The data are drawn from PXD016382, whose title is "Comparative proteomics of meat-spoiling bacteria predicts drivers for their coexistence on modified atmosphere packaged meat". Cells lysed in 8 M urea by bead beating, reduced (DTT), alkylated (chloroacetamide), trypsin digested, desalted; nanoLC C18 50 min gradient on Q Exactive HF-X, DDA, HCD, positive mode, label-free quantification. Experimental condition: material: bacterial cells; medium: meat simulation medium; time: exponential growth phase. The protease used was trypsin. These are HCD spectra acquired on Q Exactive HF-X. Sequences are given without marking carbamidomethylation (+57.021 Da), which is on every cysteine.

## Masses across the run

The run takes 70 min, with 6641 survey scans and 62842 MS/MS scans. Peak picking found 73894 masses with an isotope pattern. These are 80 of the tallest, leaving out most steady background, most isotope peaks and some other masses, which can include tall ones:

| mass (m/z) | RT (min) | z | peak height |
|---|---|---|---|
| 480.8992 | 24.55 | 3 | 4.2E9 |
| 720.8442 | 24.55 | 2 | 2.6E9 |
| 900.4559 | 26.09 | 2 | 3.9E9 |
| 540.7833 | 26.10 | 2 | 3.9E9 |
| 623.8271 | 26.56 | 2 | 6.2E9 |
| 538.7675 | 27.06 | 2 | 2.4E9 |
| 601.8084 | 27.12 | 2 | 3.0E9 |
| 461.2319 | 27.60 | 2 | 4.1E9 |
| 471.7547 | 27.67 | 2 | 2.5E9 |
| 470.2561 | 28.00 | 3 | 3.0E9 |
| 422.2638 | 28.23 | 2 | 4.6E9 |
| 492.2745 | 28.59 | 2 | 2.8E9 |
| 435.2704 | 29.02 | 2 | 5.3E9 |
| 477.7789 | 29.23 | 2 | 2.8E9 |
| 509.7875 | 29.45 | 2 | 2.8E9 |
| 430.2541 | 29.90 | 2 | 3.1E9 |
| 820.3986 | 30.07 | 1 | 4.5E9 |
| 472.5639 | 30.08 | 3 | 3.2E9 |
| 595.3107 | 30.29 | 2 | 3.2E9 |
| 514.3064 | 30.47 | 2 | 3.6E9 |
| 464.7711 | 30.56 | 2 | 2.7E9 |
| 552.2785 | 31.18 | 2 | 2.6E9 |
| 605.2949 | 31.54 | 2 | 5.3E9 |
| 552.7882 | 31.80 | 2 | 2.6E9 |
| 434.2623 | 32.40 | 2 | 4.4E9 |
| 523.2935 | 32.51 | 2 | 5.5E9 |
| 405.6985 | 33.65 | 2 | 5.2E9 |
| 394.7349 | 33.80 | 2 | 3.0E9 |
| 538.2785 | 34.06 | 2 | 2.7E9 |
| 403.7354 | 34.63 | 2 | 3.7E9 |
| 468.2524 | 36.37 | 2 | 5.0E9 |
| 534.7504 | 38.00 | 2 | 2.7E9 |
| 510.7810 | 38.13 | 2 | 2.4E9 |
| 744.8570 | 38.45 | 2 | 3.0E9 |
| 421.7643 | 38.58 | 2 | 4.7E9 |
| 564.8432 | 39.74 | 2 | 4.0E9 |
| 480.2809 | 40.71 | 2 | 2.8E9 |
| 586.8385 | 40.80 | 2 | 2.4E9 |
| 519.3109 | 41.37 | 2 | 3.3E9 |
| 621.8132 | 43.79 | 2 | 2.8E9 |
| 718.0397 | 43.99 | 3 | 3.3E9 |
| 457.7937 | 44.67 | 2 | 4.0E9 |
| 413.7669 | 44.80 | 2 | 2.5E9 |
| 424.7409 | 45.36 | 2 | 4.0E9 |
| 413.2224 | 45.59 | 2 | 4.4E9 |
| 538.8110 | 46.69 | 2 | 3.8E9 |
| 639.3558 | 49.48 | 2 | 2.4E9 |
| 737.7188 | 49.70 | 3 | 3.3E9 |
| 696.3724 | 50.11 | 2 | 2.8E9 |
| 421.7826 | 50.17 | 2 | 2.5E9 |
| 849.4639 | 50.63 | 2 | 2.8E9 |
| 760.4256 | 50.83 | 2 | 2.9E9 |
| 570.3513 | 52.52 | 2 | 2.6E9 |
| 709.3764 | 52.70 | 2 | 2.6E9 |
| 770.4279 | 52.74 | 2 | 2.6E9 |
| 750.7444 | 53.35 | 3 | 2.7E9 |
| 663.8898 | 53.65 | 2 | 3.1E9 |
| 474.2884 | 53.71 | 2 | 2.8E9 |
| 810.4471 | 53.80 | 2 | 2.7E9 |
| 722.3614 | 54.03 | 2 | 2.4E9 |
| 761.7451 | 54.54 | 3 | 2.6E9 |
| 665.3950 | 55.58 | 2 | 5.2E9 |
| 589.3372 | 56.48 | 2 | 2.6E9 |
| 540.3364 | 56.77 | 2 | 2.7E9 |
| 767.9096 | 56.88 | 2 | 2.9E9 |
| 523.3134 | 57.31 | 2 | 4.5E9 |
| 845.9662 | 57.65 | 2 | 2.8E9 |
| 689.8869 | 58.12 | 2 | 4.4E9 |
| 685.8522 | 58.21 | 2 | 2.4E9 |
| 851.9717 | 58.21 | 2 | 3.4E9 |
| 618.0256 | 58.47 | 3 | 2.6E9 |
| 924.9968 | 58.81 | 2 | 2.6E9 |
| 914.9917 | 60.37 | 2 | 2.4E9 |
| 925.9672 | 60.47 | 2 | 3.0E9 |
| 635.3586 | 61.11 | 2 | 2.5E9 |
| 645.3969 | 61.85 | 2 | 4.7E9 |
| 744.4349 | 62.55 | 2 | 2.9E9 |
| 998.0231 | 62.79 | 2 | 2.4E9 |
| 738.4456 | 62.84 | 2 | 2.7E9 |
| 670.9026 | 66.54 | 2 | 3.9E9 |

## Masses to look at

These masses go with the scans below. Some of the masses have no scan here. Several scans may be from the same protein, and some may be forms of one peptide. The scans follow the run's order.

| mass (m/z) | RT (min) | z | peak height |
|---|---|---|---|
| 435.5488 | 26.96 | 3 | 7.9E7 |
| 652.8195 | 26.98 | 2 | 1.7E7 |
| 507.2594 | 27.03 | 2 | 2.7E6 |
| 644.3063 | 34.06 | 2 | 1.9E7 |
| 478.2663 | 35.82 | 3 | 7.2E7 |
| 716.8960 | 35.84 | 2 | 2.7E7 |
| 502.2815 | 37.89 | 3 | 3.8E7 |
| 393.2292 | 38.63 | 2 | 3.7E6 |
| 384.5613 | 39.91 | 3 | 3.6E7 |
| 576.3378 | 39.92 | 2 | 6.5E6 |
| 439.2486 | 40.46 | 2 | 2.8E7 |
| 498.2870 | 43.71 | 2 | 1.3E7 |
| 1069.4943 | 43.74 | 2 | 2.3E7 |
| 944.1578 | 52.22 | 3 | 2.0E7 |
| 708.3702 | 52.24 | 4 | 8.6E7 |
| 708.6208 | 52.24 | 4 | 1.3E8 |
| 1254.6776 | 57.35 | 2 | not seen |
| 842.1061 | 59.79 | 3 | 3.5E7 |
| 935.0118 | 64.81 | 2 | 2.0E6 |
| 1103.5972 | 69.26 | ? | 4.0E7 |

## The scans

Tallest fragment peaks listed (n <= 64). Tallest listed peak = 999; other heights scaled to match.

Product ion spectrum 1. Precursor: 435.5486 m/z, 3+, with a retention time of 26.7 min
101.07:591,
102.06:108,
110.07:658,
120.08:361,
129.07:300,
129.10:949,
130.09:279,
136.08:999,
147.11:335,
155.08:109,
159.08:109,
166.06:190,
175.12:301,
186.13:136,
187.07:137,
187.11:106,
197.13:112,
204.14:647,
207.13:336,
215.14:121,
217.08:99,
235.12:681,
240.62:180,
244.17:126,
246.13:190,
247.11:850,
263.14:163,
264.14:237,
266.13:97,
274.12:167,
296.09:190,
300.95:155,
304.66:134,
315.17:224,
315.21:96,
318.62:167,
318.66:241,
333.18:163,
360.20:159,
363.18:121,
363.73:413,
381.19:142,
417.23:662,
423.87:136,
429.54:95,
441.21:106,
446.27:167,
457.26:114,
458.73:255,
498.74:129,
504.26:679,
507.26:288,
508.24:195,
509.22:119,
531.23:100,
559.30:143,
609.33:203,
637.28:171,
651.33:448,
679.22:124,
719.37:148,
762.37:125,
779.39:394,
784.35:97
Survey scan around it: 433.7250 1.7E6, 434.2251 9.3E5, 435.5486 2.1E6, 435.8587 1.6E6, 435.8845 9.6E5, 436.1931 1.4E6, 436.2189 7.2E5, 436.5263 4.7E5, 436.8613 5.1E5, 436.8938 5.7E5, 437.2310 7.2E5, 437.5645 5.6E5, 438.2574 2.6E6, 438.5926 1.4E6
Peak labels:
a1	101.07
imm. H	110.07
imm. F	120.08
imm. Y	136.08
y1	175.12
a2	264.14
b2-H2O	274.12
y3	360.20
internal-PHQ	363.18
y7-H2O^2	381.19
y4	417.23
precursor-H2O^3	429.54
y8^2	458.73
y9-NH3^2	498.74
y5	504.26
y9^2	507.26
b4-H2O	508.24
b4-NH3	509.22
b5-NH3	637.28
y6	651.33
y7-NH3	762.37
y7	779.39
b6-NH3	784.35
Likeliest peptide: QYPHQFSGGQR
Estimated confidence: confident

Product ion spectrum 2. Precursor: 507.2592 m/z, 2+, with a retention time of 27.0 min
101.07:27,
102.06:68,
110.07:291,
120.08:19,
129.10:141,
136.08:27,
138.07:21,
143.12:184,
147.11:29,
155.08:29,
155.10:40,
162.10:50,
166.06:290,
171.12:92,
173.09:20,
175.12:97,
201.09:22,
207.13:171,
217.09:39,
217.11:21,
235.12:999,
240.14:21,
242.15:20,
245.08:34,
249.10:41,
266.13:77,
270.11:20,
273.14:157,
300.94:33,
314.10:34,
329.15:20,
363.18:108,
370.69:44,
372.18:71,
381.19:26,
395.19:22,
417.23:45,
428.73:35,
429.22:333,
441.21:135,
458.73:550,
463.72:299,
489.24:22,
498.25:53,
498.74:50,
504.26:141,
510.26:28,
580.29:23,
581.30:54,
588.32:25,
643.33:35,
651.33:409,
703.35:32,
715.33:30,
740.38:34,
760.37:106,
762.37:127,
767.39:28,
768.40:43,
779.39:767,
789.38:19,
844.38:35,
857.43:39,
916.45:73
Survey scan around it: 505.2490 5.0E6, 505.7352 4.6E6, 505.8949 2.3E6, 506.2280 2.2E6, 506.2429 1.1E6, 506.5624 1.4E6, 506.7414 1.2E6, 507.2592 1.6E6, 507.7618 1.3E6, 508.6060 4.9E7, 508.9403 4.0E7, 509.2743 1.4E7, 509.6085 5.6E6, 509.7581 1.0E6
Compared with scan 1, this peptide measures about 291.12 Da lighter. Shared peaks include scan 1's y1, y4, y5, y6, y7 and y8^2.
Peak labels:
imm. Q	101.07
imm. H	110.07
imm. F	120.08
y1	175.12
a2	207.13
b2-H2O	217.11
b2	235.12
internal-HQ	266.13
b3	363.18
y7-H2O^2	381.19
y4	417.23
y8^2	458.73
precursor-H2O^2	498.25
precursor-NH3^2	498.74
y5	504.26
y6	651.33
y7-NH3	762.37
y7	779.39
y8	916.45
Likeliest peptide: PHQFSGGQR
Estimated confidence: confident

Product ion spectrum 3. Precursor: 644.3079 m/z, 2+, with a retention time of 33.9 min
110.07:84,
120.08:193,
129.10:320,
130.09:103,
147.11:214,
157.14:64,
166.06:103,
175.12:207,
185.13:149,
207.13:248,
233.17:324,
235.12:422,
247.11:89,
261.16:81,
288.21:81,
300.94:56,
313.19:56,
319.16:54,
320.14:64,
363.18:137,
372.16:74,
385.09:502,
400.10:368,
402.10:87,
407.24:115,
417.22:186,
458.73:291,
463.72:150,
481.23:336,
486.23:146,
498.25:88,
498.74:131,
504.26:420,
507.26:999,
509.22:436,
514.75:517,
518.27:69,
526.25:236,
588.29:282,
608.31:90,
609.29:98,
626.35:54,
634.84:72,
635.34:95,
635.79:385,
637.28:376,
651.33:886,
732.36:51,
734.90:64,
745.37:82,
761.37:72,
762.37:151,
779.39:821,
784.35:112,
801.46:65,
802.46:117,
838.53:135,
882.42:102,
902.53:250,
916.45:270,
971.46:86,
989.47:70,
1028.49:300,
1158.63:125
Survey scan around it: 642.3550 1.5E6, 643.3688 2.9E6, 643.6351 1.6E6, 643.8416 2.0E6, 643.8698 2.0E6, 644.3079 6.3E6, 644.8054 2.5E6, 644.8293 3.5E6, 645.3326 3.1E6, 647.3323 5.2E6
Relative to scan 1, the neutral mass is about 17.02 Da lighter. Recurring here: that scan's y1, y4, y5, y6, y7, y8^2 and y9^2.
Peak labels:
imm. H	110.07
imm. F	120.08
y1	175.12
internal-PH-CO	207.13
internal-PH	235.12
a2	247.11
internal-PHQ	363.18
b3	372.16
y4	417.22
y8^2	458.73
a4	481.23
y9-H2O^2	498.25
y9-NH3^2	498.74
y5	504.26
y9^2	507.26
b4	509.22
internal-YPHQ	526.25
a5	609.29
precursor-NH3^2	635.79
b5	637.28
y6	651.33
y7-H2O	761.37
y7-NH3	762.37
y7	779.39
b6	784.35
y8	916.45
Likeliest peptide: (-17.03)-QYPHQFSGGQR
Estimated confidence: confident
Probable co-eluting peptide: LFGPEHSNPYK [z=2] - y1 147.11, b2 261.16, y3 407.24, y5 608.31, y6 745.37, b8 882.42, y9 1028.49

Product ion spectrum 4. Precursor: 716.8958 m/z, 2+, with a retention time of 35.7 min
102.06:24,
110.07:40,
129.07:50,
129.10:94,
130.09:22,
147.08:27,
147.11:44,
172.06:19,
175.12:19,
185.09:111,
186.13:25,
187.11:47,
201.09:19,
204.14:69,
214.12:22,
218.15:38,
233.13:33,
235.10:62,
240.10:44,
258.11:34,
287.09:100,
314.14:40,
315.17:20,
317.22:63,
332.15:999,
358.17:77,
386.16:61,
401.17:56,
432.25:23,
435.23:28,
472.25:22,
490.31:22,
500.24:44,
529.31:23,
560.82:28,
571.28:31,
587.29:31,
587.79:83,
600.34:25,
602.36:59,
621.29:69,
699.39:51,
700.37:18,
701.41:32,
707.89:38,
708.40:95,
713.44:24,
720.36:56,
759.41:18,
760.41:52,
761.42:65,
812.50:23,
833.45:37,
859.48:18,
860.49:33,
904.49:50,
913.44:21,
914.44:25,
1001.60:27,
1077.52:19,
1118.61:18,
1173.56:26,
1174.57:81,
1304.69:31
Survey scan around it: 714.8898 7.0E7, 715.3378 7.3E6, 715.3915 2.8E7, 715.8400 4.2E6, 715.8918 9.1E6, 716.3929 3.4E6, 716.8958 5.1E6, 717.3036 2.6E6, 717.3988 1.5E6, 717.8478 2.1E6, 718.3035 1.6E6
Peak labels:
imm. E	102.06
y1-H2O	129.10
y1-NH3	130.09
y1	147.11
b2	186.13
y2-NH3	187.11
y2	204.14
b3	315.17
y5	435.23
b5	529.31
b6	600.34
y7	621.29
precursor-H2O^2	707.89
b7	713.44
y8	720.36
b8	812.50
y9	833.45
y10	904.49
y12	1118.61
y14	1304.69
Likeliest peptide: KGETLAIVGESGSGK
Estimated confidence: confident

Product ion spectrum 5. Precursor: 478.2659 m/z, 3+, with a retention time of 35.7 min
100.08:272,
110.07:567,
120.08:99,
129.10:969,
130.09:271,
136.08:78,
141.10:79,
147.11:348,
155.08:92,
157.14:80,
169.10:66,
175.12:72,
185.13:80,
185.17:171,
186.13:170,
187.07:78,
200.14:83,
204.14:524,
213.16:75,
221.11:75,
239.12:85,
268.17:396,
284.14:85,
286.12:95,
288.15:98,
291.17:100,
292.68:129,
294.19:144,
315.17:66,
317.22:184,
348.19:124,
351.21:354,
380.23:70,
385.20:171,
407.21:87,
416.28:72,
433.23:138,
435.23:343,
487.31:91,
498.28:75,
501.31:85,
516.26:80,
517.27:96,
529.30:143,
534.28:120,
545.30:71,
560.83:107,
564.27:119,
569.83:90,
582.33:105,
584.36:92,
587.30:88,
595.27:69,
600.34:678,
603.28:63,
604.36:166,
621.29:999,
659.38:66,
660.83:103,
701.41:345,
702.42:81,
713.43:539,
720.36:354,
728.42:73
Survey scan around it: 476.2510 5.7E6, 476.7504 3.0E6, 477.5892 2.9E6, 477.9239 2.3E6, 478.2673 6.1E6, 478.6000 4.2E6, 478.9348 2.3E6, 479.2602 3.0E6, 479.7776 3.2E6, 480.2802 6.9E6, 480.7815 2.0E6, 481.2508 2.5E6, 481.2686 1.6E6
Same neutral mass as scan 4, in a different charge state and at about the same time. Recurring here: that scan's b5, b6, b7, y1, y2, y5, y7 and y8.
Peak labels:
y1-H2O	129.10
y1-NH3	130.09
y1	147.11
internal-LA-CO	157.14
b2-NH3	169.10
internal-LA	185.13
internal-IV-CO	185.17
b2	186.13
internal-GE	187.07
y2	204.14
internal-IV	213.16
y3	291.17
b3	315.17
y4	348.19
y5	435.23
a5	501.31
b5	529.30
y6	564.27
b6-H2O	582.33
b6	600.34
y7-H2O	603.28
y7	621.29
b7	713.43
y8	720.36
Likeliest peptide: KGETLAIVGESGSGK
Estimated confidence: confident

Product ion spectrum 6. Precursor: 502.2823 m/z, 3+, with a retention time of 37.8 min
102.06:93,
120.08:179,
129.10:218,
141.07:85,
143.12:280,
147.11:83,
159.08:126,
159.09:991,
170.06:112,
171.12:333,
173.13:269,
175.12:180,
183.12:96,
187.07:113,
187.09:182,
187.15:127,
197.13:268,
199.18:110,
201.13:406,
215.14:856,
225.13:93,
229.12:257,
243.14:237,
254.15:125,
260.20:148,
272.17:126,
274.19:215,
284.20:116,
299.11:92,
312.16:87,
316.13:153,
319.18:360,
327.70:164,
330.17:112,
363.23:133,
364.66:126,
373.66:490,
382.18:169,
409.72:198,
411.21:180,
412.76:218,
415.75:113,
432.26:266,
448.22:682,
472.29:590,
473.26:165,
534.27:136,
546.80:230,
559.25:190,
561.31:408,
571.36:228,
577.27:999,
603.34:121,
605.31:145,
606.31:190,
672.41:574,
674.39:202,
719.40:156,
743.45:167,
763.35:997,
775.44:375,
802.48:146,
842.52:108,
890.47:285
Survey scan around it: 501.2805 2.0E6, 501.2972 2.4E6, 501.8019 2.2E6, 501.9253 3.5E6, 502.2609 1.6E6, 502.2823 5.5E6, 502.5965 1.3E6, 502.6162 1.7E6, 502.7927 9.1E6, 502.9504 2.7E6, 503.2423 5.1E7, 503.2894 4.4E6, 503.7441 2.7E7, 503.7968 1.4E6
Peak labels:
imm. E	102.06
imm. F	120.08
a2	159.08
y1	175.12
b2	187.07
a3	272.17
y7^2	415.75
y8^2	473.26
y9^2	546.80
y10^2	603.34
Likeliest peptide: GEILFN(+0.98)GKDINKR
Estimated confidence: leaning

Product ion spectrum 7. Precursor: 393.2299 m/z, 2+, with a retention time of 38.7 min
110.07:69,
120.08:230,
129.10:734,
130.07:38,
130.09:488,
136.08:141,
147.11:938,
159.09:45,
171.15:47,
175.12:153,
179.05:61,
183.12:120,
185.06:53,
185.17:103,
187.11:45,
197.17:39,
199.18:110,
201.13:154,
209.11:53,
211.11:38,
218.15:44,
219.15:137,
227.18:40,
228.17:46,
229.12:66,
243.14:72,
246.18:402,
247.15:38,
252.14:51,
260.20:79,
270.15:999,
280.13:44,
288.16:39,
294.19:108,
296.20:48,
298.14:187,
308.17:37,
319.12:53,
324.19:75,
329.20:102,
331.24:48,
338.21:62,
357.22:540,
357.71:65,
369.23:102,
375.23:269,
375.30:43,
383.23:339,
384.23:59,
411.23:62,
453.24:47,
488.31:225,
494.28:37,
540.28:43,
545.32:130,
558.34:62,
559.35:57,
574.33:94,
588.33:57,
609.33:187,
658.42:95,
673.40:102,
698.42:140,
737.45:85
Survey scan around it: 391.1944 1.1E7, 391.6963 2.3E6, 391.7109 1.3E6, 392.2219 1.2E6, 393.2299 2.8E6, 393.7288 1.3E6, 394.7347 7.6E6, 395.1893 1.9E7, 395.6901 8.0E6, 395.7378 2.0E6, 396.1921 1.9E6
Peak labels:
y1-H2O	129.10
y1-NH3	130.09
y1	147.11
internal-N(-17.03)I-CO	183.12
b2	185.06
internal-IL-CO	199.18
internal-EV-CO	201.13
internal-N(-17.03)I	211.11
internal-IL	227.18
y2-H2O	228.17
internal-EV	229.12
internal-LE	243.14
y2	246.18
a3	270.15
b3-H2O	280.13
b3	298.14
internal-N(-17.03)IL	324.19
y3-H2O	357.22
y3	375.23
a4	383.23
b4	411.23
internal-N(-17.03)ILE	453.24
y4	488.31
b5	540.28
y6	698.42
Likeliest peptide: SN(-17.03)ILEVK
Estimated confidence: leaning

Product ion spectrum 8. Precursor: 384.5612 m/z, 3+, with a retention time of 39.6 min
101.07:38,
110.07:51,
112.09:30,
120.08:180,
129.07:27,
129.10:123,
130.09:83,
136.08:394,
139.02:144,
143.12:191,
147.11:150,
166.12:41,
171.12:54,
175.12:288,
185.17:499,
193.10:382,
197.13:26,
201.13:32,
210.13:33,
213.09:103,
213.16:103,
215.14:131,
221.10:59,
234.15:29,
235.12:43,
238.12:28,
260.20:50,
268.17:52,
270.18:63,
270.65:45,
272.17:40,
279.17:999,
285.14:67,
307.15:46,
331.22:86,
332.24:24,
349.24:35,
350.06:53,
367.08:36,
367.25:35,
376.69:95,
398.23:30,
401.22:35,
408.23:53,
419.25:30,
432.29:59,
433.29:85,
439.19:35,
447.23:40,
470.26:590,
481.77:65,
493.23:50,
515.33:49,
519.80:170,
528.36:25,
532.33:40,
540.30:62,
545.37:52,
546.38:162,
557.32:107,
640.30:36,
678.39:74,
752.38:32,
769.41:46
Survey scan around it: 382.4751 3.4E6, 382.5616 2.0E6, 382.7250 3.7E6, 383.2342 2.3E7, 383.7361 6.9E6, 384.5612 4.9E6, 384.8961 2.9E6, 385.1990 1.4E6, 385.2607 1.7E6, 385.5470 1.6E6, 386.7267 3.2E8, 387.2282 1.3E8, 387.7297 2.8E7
Peak labels:
imm. R-NH3	112.09
internal-GL-CO	143.12
y2^2	166.12
internal-GL	171.12
y1	175.12
a2	185.17
internal-PD	213.09
b2	213.16
internal-GLP	268.17
b3	270.18
y4-NH3^2	270.65
y4^2	279.17
y2	331.22
y6-NH3^2	376.69
internal-PDPE	439.19
y8^2	470.26
y9^2	519.80
y4-NH3	540.30
y4	557.32
y6-NH3	752.38
y6	769.41
Likeliest peptide: LVGLPDPERR
Estimated confidence: confident

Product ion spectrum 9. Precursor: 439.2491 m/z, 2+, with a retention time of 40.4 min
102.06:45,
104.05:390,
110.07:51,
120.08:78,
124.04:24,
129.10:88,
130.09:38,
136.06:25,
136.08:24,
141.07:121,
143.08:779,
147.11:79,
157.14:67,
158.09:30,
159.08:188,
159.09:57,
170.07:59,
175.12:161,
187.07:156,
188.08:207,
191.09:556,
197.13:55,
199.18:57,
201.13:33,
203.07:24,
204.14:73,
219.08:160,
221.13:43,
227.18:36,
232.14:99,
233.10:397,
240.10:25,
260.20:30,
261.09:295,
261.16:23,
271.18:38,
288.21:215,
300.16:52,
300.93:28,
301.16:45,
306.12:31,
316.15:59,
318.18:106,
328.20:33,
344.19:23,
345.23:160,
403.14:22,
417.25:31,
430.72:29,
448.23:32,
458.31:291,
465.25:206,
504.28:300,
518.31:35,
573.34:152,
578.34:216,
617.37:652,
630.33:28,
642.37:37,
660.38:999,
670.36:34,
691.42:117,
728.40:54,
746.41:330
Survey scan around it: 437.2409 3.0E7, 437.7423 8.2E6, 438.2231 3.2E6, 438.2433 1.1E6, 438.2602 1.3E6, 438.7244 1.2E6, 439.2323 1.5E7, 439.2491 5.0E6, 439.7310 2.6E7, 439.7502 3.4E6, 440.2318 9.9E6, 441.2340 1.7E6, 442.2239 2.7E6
Peak labels:
imm. E	102.06
imm. F	120.08
y1-H2O	129.10
y1-NH3	130.09
y1	147.11
a2	159.08
b2	187.07
y2	204.14
b3	300.16
y3-NH3	301.16
y3	318.18
y4-NH3	448.23
y4	465.25
y5	578.34
y6	691.42
Likeliest peptide: GEILFNGK
Estimated confidence: confident
Probable co-eluting peptide: SMSDIIGR [z=2] - y1 175.12, b2 219.08, y2 232.14, b3 306.12, y3 345.23, y4 458.31, y5 573.34, y6 660.38

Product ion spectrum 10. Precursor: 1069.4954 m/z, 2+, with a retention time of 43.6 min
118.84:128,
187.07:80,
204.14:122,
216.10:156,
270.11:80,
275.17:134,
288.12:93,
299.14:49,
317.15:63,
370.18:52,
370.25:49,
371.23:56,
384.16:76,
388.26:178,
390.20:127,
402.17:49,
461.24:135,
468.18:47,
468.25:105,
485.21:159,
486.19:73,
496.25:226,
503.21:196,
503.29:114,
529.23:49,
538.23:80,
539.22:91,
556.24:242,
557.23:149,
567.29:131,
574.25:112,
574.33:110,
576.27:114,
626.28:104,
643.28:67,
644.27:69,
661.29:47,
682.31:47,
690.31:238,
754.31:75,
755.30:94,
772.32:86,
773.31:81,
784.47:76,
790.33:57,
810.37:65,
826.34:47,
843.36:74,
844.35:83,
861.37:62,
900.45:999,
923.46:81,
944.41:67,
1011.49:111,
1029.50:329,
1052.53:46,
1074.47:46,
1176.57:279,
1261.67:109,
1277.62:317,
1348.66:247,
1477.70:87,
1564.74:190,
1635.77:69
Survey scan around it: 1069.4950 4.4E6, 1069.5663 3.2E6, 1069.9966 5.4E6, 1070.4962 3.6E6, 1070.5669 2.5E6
Peak labels:
b2	187.07
y2	204.14
internal-TN	216.10
b3-H2O	270.11
y3	275.17
b3	288.12
internal-TNT-H2O	299.14
internal-TNT	317.15
b4-H2O	384.16
y4	390.20
b4	402.17
y5	461.24
b5-H2O	485.21
b5-NH3	486.19
b5	503.21
b6-H2O	556.24
b6-NH3	557.23
b6	574.25
y6	576.27
internal-PINDAD	626.28
b7-H2O	643.28
b7-NH3	644.27
b7	661.29
y7	690.31
b8-H2O	772.32
b8-NH3	773.31
b8	790.33
b9-H2O	843.36
b9-NH3	844.35
b9	861.37
y9	900.45
b10-H2O	944.41
y10-H2O	1011.49
y10	1029.50
y11	1176.57
y12	1277.62
y13	1348.66
y14	1477.70
y15	1564.74
y16	1635.77
Likeliest peptide: DATNTASEATFEPINDADAGK
Estimated confidence: confident

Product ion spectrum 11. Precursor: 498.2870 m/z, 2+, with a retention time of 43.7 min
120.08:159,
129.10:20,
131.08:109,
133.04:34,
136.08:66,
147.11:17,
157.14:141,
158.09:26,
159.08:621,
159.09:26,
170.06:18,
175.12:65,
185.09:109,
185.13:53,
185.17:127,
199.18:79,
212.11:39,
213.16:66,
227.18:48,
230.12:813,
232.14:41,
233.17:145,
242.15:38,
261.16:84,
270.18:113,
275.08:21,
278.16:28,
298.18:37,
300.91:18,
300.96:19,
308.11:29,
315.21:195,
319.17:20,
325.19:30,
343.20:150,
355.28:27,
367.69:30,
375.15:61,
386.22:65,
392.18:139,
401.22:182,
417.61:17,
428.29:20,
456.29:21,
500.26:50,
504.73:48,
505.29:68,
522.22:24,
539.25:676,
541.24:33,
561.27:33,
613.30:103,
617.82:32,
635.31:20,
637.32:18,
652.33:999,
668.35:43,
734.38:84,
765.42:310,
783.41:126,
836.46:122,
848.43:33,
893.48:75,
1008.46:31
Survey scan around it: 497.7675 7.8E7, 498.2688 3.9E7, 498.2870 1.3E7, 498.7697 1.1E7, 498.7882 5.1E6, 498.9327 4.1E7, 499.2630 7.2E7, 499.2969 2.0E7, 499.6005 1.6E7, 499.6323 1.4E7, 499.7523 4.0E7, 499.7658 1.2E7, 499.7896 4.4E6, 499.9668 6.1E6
Against scan 8, this peptide measures about 156.10 Da lighter. The peaks in common include that scan's b2, b3 and y1. Shifted by that mass: scan 8's y4 to 401.22 (y3 here), y6 to 613.30 (y5 here).
Peak labels:
y1-NH3	158.09
y1	175.12
a2	185.17
b2	213.16
b3	270.18
y3	401.22
y5	613.30
y7	783.41
Likeliest peptide: LVGLPDPER
Estimated confidence: fairly confident
Probable co-eluting peptide: LFILCNPHNPGGR [z=3] - y2 232.14, b2 261.16, y4 386.22, y5 500.26, y6 637.32, y7 734.38, y8 848.43, y9 1008.46

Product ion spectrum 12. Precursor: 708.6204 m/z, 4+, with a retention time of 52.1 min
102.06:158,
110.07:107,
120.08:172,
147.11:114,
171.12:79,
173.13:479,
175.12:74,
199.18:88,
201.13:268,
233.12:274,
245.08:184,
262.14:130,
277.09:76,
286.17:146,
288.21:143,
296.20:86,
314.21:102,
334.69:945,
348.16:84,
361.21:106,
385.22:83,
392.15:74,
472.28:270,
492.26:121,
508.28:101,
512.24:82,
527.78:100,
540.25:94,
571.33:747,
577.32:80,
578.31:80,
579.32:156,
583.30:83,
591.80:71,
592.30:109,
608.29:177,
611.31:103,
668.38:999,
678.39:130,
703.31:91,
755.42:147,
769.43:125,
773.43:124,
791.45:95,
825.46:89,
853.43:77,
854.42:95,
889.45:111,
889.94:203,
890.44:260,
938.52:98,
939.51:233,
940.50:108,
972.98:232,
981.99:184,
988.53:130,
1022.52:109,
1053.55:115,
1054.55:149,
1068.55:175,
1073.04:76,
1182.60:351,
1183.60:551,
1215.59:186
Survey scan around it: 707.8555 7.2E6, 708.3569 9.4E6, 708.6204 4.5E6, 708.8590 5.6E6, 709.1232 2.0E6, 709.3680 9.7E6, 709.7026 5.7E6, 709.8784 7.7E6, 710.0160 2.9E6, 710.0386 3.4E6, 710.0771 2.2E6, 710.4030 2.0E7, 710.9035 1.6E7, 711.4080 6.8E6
Peak labels:
imm. E	102.06
imm. H	110.07
y1	175.12
y5^2	286.17
y2	288.21
y6^2	334.69
y7^2	385.22
b5	540.25
y5	571.33
internal-PSVTPP	579.32
y6	668.38
y7	769.43
b15^2	854.42
b16^2	889.94
b16^2+i	890.44
b18-H2O^2	972.98
b18^2	981.99
b19-H2O^2	1022.52
b20-H2O^2	1073.04
Likeliest peptide: VSDTHYAATWLLHPDAPSVTPPGEIR picked at isotope +1
Estimated confidence: fairly confident

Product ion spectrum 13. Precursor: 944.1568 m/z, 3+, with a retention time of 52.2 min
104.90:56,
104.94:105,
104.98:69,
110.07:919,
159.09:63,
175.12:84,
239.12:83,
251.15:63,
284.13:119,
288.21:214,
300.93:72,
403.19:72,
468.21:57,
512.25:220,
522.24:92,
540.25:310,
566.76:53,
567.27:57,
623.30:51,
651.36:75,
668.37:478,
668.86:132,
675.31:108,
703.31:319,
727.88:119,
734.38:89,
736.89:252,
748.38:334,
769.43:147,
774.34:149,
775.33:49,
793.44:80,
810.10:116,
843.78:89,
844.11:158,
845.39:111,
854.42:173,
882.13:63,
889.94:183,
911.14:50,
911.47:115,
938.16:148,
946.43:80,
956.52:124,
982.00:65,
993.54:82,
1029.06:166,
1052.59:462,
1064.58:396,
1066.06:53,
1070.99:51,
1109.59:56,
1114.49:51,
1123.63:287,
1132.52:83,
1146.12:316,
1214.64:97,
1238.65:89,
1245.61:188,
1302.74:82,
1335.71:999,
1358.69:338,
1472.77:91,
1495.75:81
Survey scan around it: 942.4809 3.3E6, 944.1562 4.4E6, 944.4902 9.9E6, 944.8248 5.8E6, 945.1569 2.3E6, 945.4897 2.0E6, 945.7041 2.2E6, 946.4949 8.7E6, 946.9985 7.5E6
Peak labels:
imm. H	110.07
imm. W	159.09
y1	175.12
internal-TH	239.12
internal-LH	251.15
b3-H2O	284.13
y2	288.21
b4	403.19
internal-PDAPS	468.21
a5	512.25
b5-H2O	522.24
b5	540.25
b10^2	566.76
b11^2	623.30
y6-NH3	651.36
a6	675.31
b6	703.31
y14-H2O^2	727.88
y14^2	736.89
b13^2	748.38
y7	769.43
b7	774.34
y23^3	843.78
y23^3+i	844.11
b8	845.39
b15^2	854.42
b16^2	889.94
precursor-H2O^3	938.16
b9	946.43
y18^2	993.54
y19^2	1029.06
y10	1052.59
y20^2	1064.58
y11	1123.63
b10	1132.52
y21^2	1146.12
y22^2	1214.64
y12	1238.65
b11	1245.61
y13	1335.71
b12	1358.69
y14	1472.77
b13	1495.75
Likeliest peptide: VSDTHYAATWLLHPDAPSVTPPGEIR
Estimated confidence: confident

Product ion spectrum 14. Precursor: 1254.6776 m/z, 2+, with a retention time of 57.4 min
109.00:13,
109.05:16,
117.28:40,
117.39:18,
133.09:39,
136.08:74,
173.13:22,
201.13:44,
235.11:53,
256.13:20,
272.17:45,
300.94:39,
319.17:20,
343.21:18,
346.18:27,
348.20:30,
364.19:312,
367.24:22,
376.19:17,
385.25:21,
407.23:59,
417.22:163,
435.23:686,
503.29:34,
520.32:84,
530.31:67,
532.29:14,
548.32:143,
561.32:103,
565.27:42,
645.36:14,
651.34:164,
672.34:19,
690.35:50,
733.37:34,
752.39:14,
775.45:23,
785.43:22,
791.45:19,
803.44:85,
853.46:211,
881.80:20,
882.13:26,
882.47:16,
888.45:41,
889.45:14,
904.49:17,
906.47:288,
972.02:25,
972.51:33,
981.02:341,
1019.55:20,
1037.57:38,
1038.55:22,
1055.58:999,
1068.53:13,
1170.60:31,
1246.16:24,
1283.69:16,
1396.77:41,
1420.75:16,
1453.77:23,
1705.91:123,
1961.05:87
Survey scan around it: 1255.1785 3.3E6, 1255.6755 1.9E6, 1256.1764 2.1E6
Peak labels:
imm. Y	136.08
a2	173.13
b2	201.13
internal-YA	235.11
internal-PGT	256.13
y2	272.17
y3	343.21
b3-H2O	346.18
internal-LYA	348.20
b3	364.19
a4	407.23
b4-H2O	417.22
b4	435.23
a5	520.32
b5-H2O	530.31
b5	548.32
y5	561.32
internal-PGTPPD	565.27
b6	645.36
internal-PPDLLD	651.34
y7	733.37
b8-H2O	785.43
b8	803.44
y16^2	853.46
y19-H2O^2	972.02
y19-NH3^2	972.51
y19^2	981.02
y20^2	1037.57
y10-NH3	1038.55
y10	1055.58
y11	1170.60
precursor-NH3^2	1246.16
y12	1283.69
y13	1396.77
b14	1453.77
y16	1705.91
y19	1961.05
Likeliest peptide: SLYAIPGTPPDLLDPPKGDAFAPR
Estimated confidence: confident

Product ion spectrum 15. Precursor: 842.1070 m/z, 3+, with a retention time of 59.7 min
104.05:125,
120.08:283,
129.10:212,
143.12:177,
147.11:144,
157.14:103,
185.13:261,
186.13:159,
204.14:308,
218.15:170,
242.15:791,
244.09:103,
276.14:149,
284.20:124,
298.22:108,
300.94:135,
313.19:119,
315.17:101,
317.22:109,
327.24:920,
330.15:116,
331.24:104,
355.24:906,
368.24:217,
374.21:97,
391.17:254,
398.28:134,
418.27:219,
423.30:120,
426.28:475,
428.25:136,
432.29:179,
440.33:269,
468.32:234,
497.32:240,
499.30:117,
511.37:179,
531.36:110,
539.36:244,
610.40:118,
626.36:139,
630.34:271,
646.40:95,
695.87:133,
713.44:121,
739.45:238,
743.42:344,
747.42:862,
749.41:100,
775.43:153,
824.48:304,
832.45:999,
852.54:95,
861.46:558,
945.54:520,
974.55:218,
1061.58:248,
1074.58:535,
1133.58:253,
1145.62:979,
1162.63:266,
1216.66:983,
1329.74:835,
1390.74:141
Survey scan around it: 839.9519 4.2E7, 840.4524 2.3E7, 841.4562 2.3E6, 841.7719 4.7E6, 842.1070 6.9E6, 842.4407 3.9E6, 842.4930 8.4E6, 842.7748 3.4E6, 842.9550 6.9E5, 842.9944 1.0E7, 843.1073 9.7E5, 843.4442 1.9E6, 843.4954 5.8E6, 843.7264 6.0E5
Peak labels:
imm. M	104.05
imm. F	120.08
y1-H2O	129.10
y1	147.11
b2	186.13
y2	204.14
b3	315.17
y3	317.22
internal-PMT	330.15
y7^2	374.21
internal-FQD	391.17
y4	418.27
b4	428.25
b5	499.30
b6	630.34
y13^2	695.87
b7	743.42
y7	747.42
y8	861.46
y9	974.55
y10	1061.58
b10	1133.58
y11	1162.63
y13	1390.74
Likeliest peptide: GKEIAMIFQDPMTSLNPTMTIGK picked at isotope +1
Estimated confidence: confident

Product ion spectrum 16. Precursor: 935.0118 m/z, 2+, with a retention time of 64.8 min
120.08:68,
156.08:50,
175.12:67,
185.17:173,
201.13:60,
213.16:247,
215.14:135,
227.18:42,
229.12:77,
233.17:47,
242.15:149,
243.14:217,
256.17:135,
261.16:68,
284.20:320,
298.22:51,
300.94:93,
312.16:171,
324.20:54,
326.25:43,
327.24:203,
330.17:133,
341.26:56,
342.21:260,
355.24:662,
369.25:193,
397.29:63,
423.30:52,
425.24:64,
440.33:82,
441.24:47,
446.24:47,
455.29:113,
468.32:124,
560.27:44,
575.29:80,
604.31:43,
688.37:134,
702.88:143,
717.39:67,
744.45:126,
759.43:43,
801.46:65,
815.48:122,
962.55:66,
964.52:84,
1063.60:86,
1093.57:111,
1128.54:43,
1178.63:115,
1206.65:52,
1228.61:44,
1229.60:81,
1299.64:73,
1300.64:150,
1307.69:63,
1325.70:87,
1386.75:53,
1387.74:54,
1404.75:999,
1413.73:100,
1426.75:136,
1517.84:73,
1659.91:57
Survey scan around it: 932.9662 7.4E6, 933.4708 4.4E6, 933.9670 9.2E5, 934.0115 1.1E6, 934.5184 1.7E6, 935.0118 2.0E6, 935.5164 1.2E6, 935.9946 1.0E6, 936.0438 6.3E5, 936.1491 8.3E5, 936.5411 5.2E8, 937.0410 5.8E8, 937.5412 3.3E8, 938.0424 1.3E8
Peak labels:
imm. F	120.08
y1	175.12
a2	201.13
b2	229.12
b3-H2O	312.16
b3	330.17
b4-H2O	425.24
y7	744.45
y8	815.48
y9	962.55
y10	1063.60
y11	1178.63
y12-H2O	1307.69
y12	1325.70
y13	1426.75
Likeliest peptide: DLTITFDTFAGTVQAIR
Estimated confidence: fairly confident

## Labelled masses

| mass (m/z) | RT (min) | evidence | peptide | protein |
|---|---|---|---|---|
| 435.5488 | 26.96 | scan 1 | QYPHQFSGGQR | ABC transporter ATP-binding protein (A0AAW9JT72) |
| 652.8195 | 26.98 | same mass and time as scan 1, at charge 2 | QYPHQFSGGQR | ABC transporter ATP-binding protein (A0AAW9JT72) |
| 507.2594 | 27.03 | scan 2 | PHQFSGGQR | ABC transporter ATP-binding protein (A0AAW9JT72) |
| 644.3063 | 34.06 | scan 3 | (-17.03)-QYPHQFSGGQR | ABC transporter ATP-binding protein (A0AAW9JT72) |
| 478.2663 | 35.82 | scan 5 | KGETLAIVGESGSGK | ABC transporter ATP-binding protein (A0AAW9JT72) |
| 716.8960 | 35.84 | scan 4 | KGETLAIVGESGSGK | ABC transporter ATP-binding protein (A0AAW9JT72) |
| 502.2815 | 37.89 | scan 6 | GEILFN(+0.98)GKDINKR (uncertain) | ABC transporter ATP-binding protein (A0AAW9JT72), if the peptide is right |
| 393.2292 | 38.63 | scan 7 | SN(-17.03)ILEVK (uncertain) | ABC transporter ATP-binding protein (A0AAW9JT72), if the peptide is right |
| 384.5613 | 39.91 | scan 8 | LVGLPDPERR | ABC transporter ATP-binding protein (A0AAW9JT72) |
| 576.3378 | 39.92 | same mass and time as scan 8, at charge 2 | LVGLPDPERR | ABC transporter ATP-binding protein (A0AAW9JT72) |
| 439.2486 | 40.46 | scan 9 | GEILFNGK | ABC transporter ATP-binding protein (A0AAW9JT72) |
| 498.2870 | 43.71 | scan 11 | LVGLPDPER | ABC transporter ATP-binding protein (A0AAW9JT72) |
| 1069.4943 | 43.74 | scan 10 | DATNTASEATFEPINDADAGK | ABC transporter ATP-binding protein (A0AAW9JT72) |
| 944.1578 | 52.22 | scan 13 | VSDTHYAATWLLHPDAPSVTPPGEIR | ABC transporter ATP-binding protein (A0AAW9JT72) |
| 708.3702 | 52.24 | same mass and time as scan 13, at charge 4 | VSDTHYAATWLLHPDAPSVTPPGEIR | ABC transporter ATP-binding protein (A0AAW9JT72) |
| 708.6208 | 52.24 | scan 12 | VSDTHYAATWLLHPDAPSVTPPGEIR picked at isotope +1 | ABC transporter ATP-binding protein (A0AAW9JT72) |
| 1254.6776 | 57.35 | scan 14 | SLYAIPGTPPDLLDPPKGDAFAPR | ABC transporter ATP-binding protein (A0AAW9JT72) |
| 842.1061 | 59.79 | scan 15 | GKEIAMIFQDPMTSLNPTMTIGK picked at isotope +1 | ABC transporter ATP-binding protein (A0AAW9JT72) |
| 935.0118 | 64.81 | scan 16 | DLTITFDTFAGTVQAIR | ABC transporter ATP-binding protein (A0AAW9JT72) |
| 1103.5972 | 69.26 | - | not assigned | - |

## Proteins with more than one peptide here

- Scans 1, 2, 3, 4, 5, 8, 9, 10, 11, 12, 13, 14, 15 and 16: 11 peptides of ABC transporter ATP-binding protein (RAK27_07305, A0AAW9JT72). These scans cover residues 9-25, 33-47, 67-74, 89-111, 138-147, 150-160, 267-290, 308-333 and 342-362 of its 369 residues. Scans 6 and 7 may belong here too.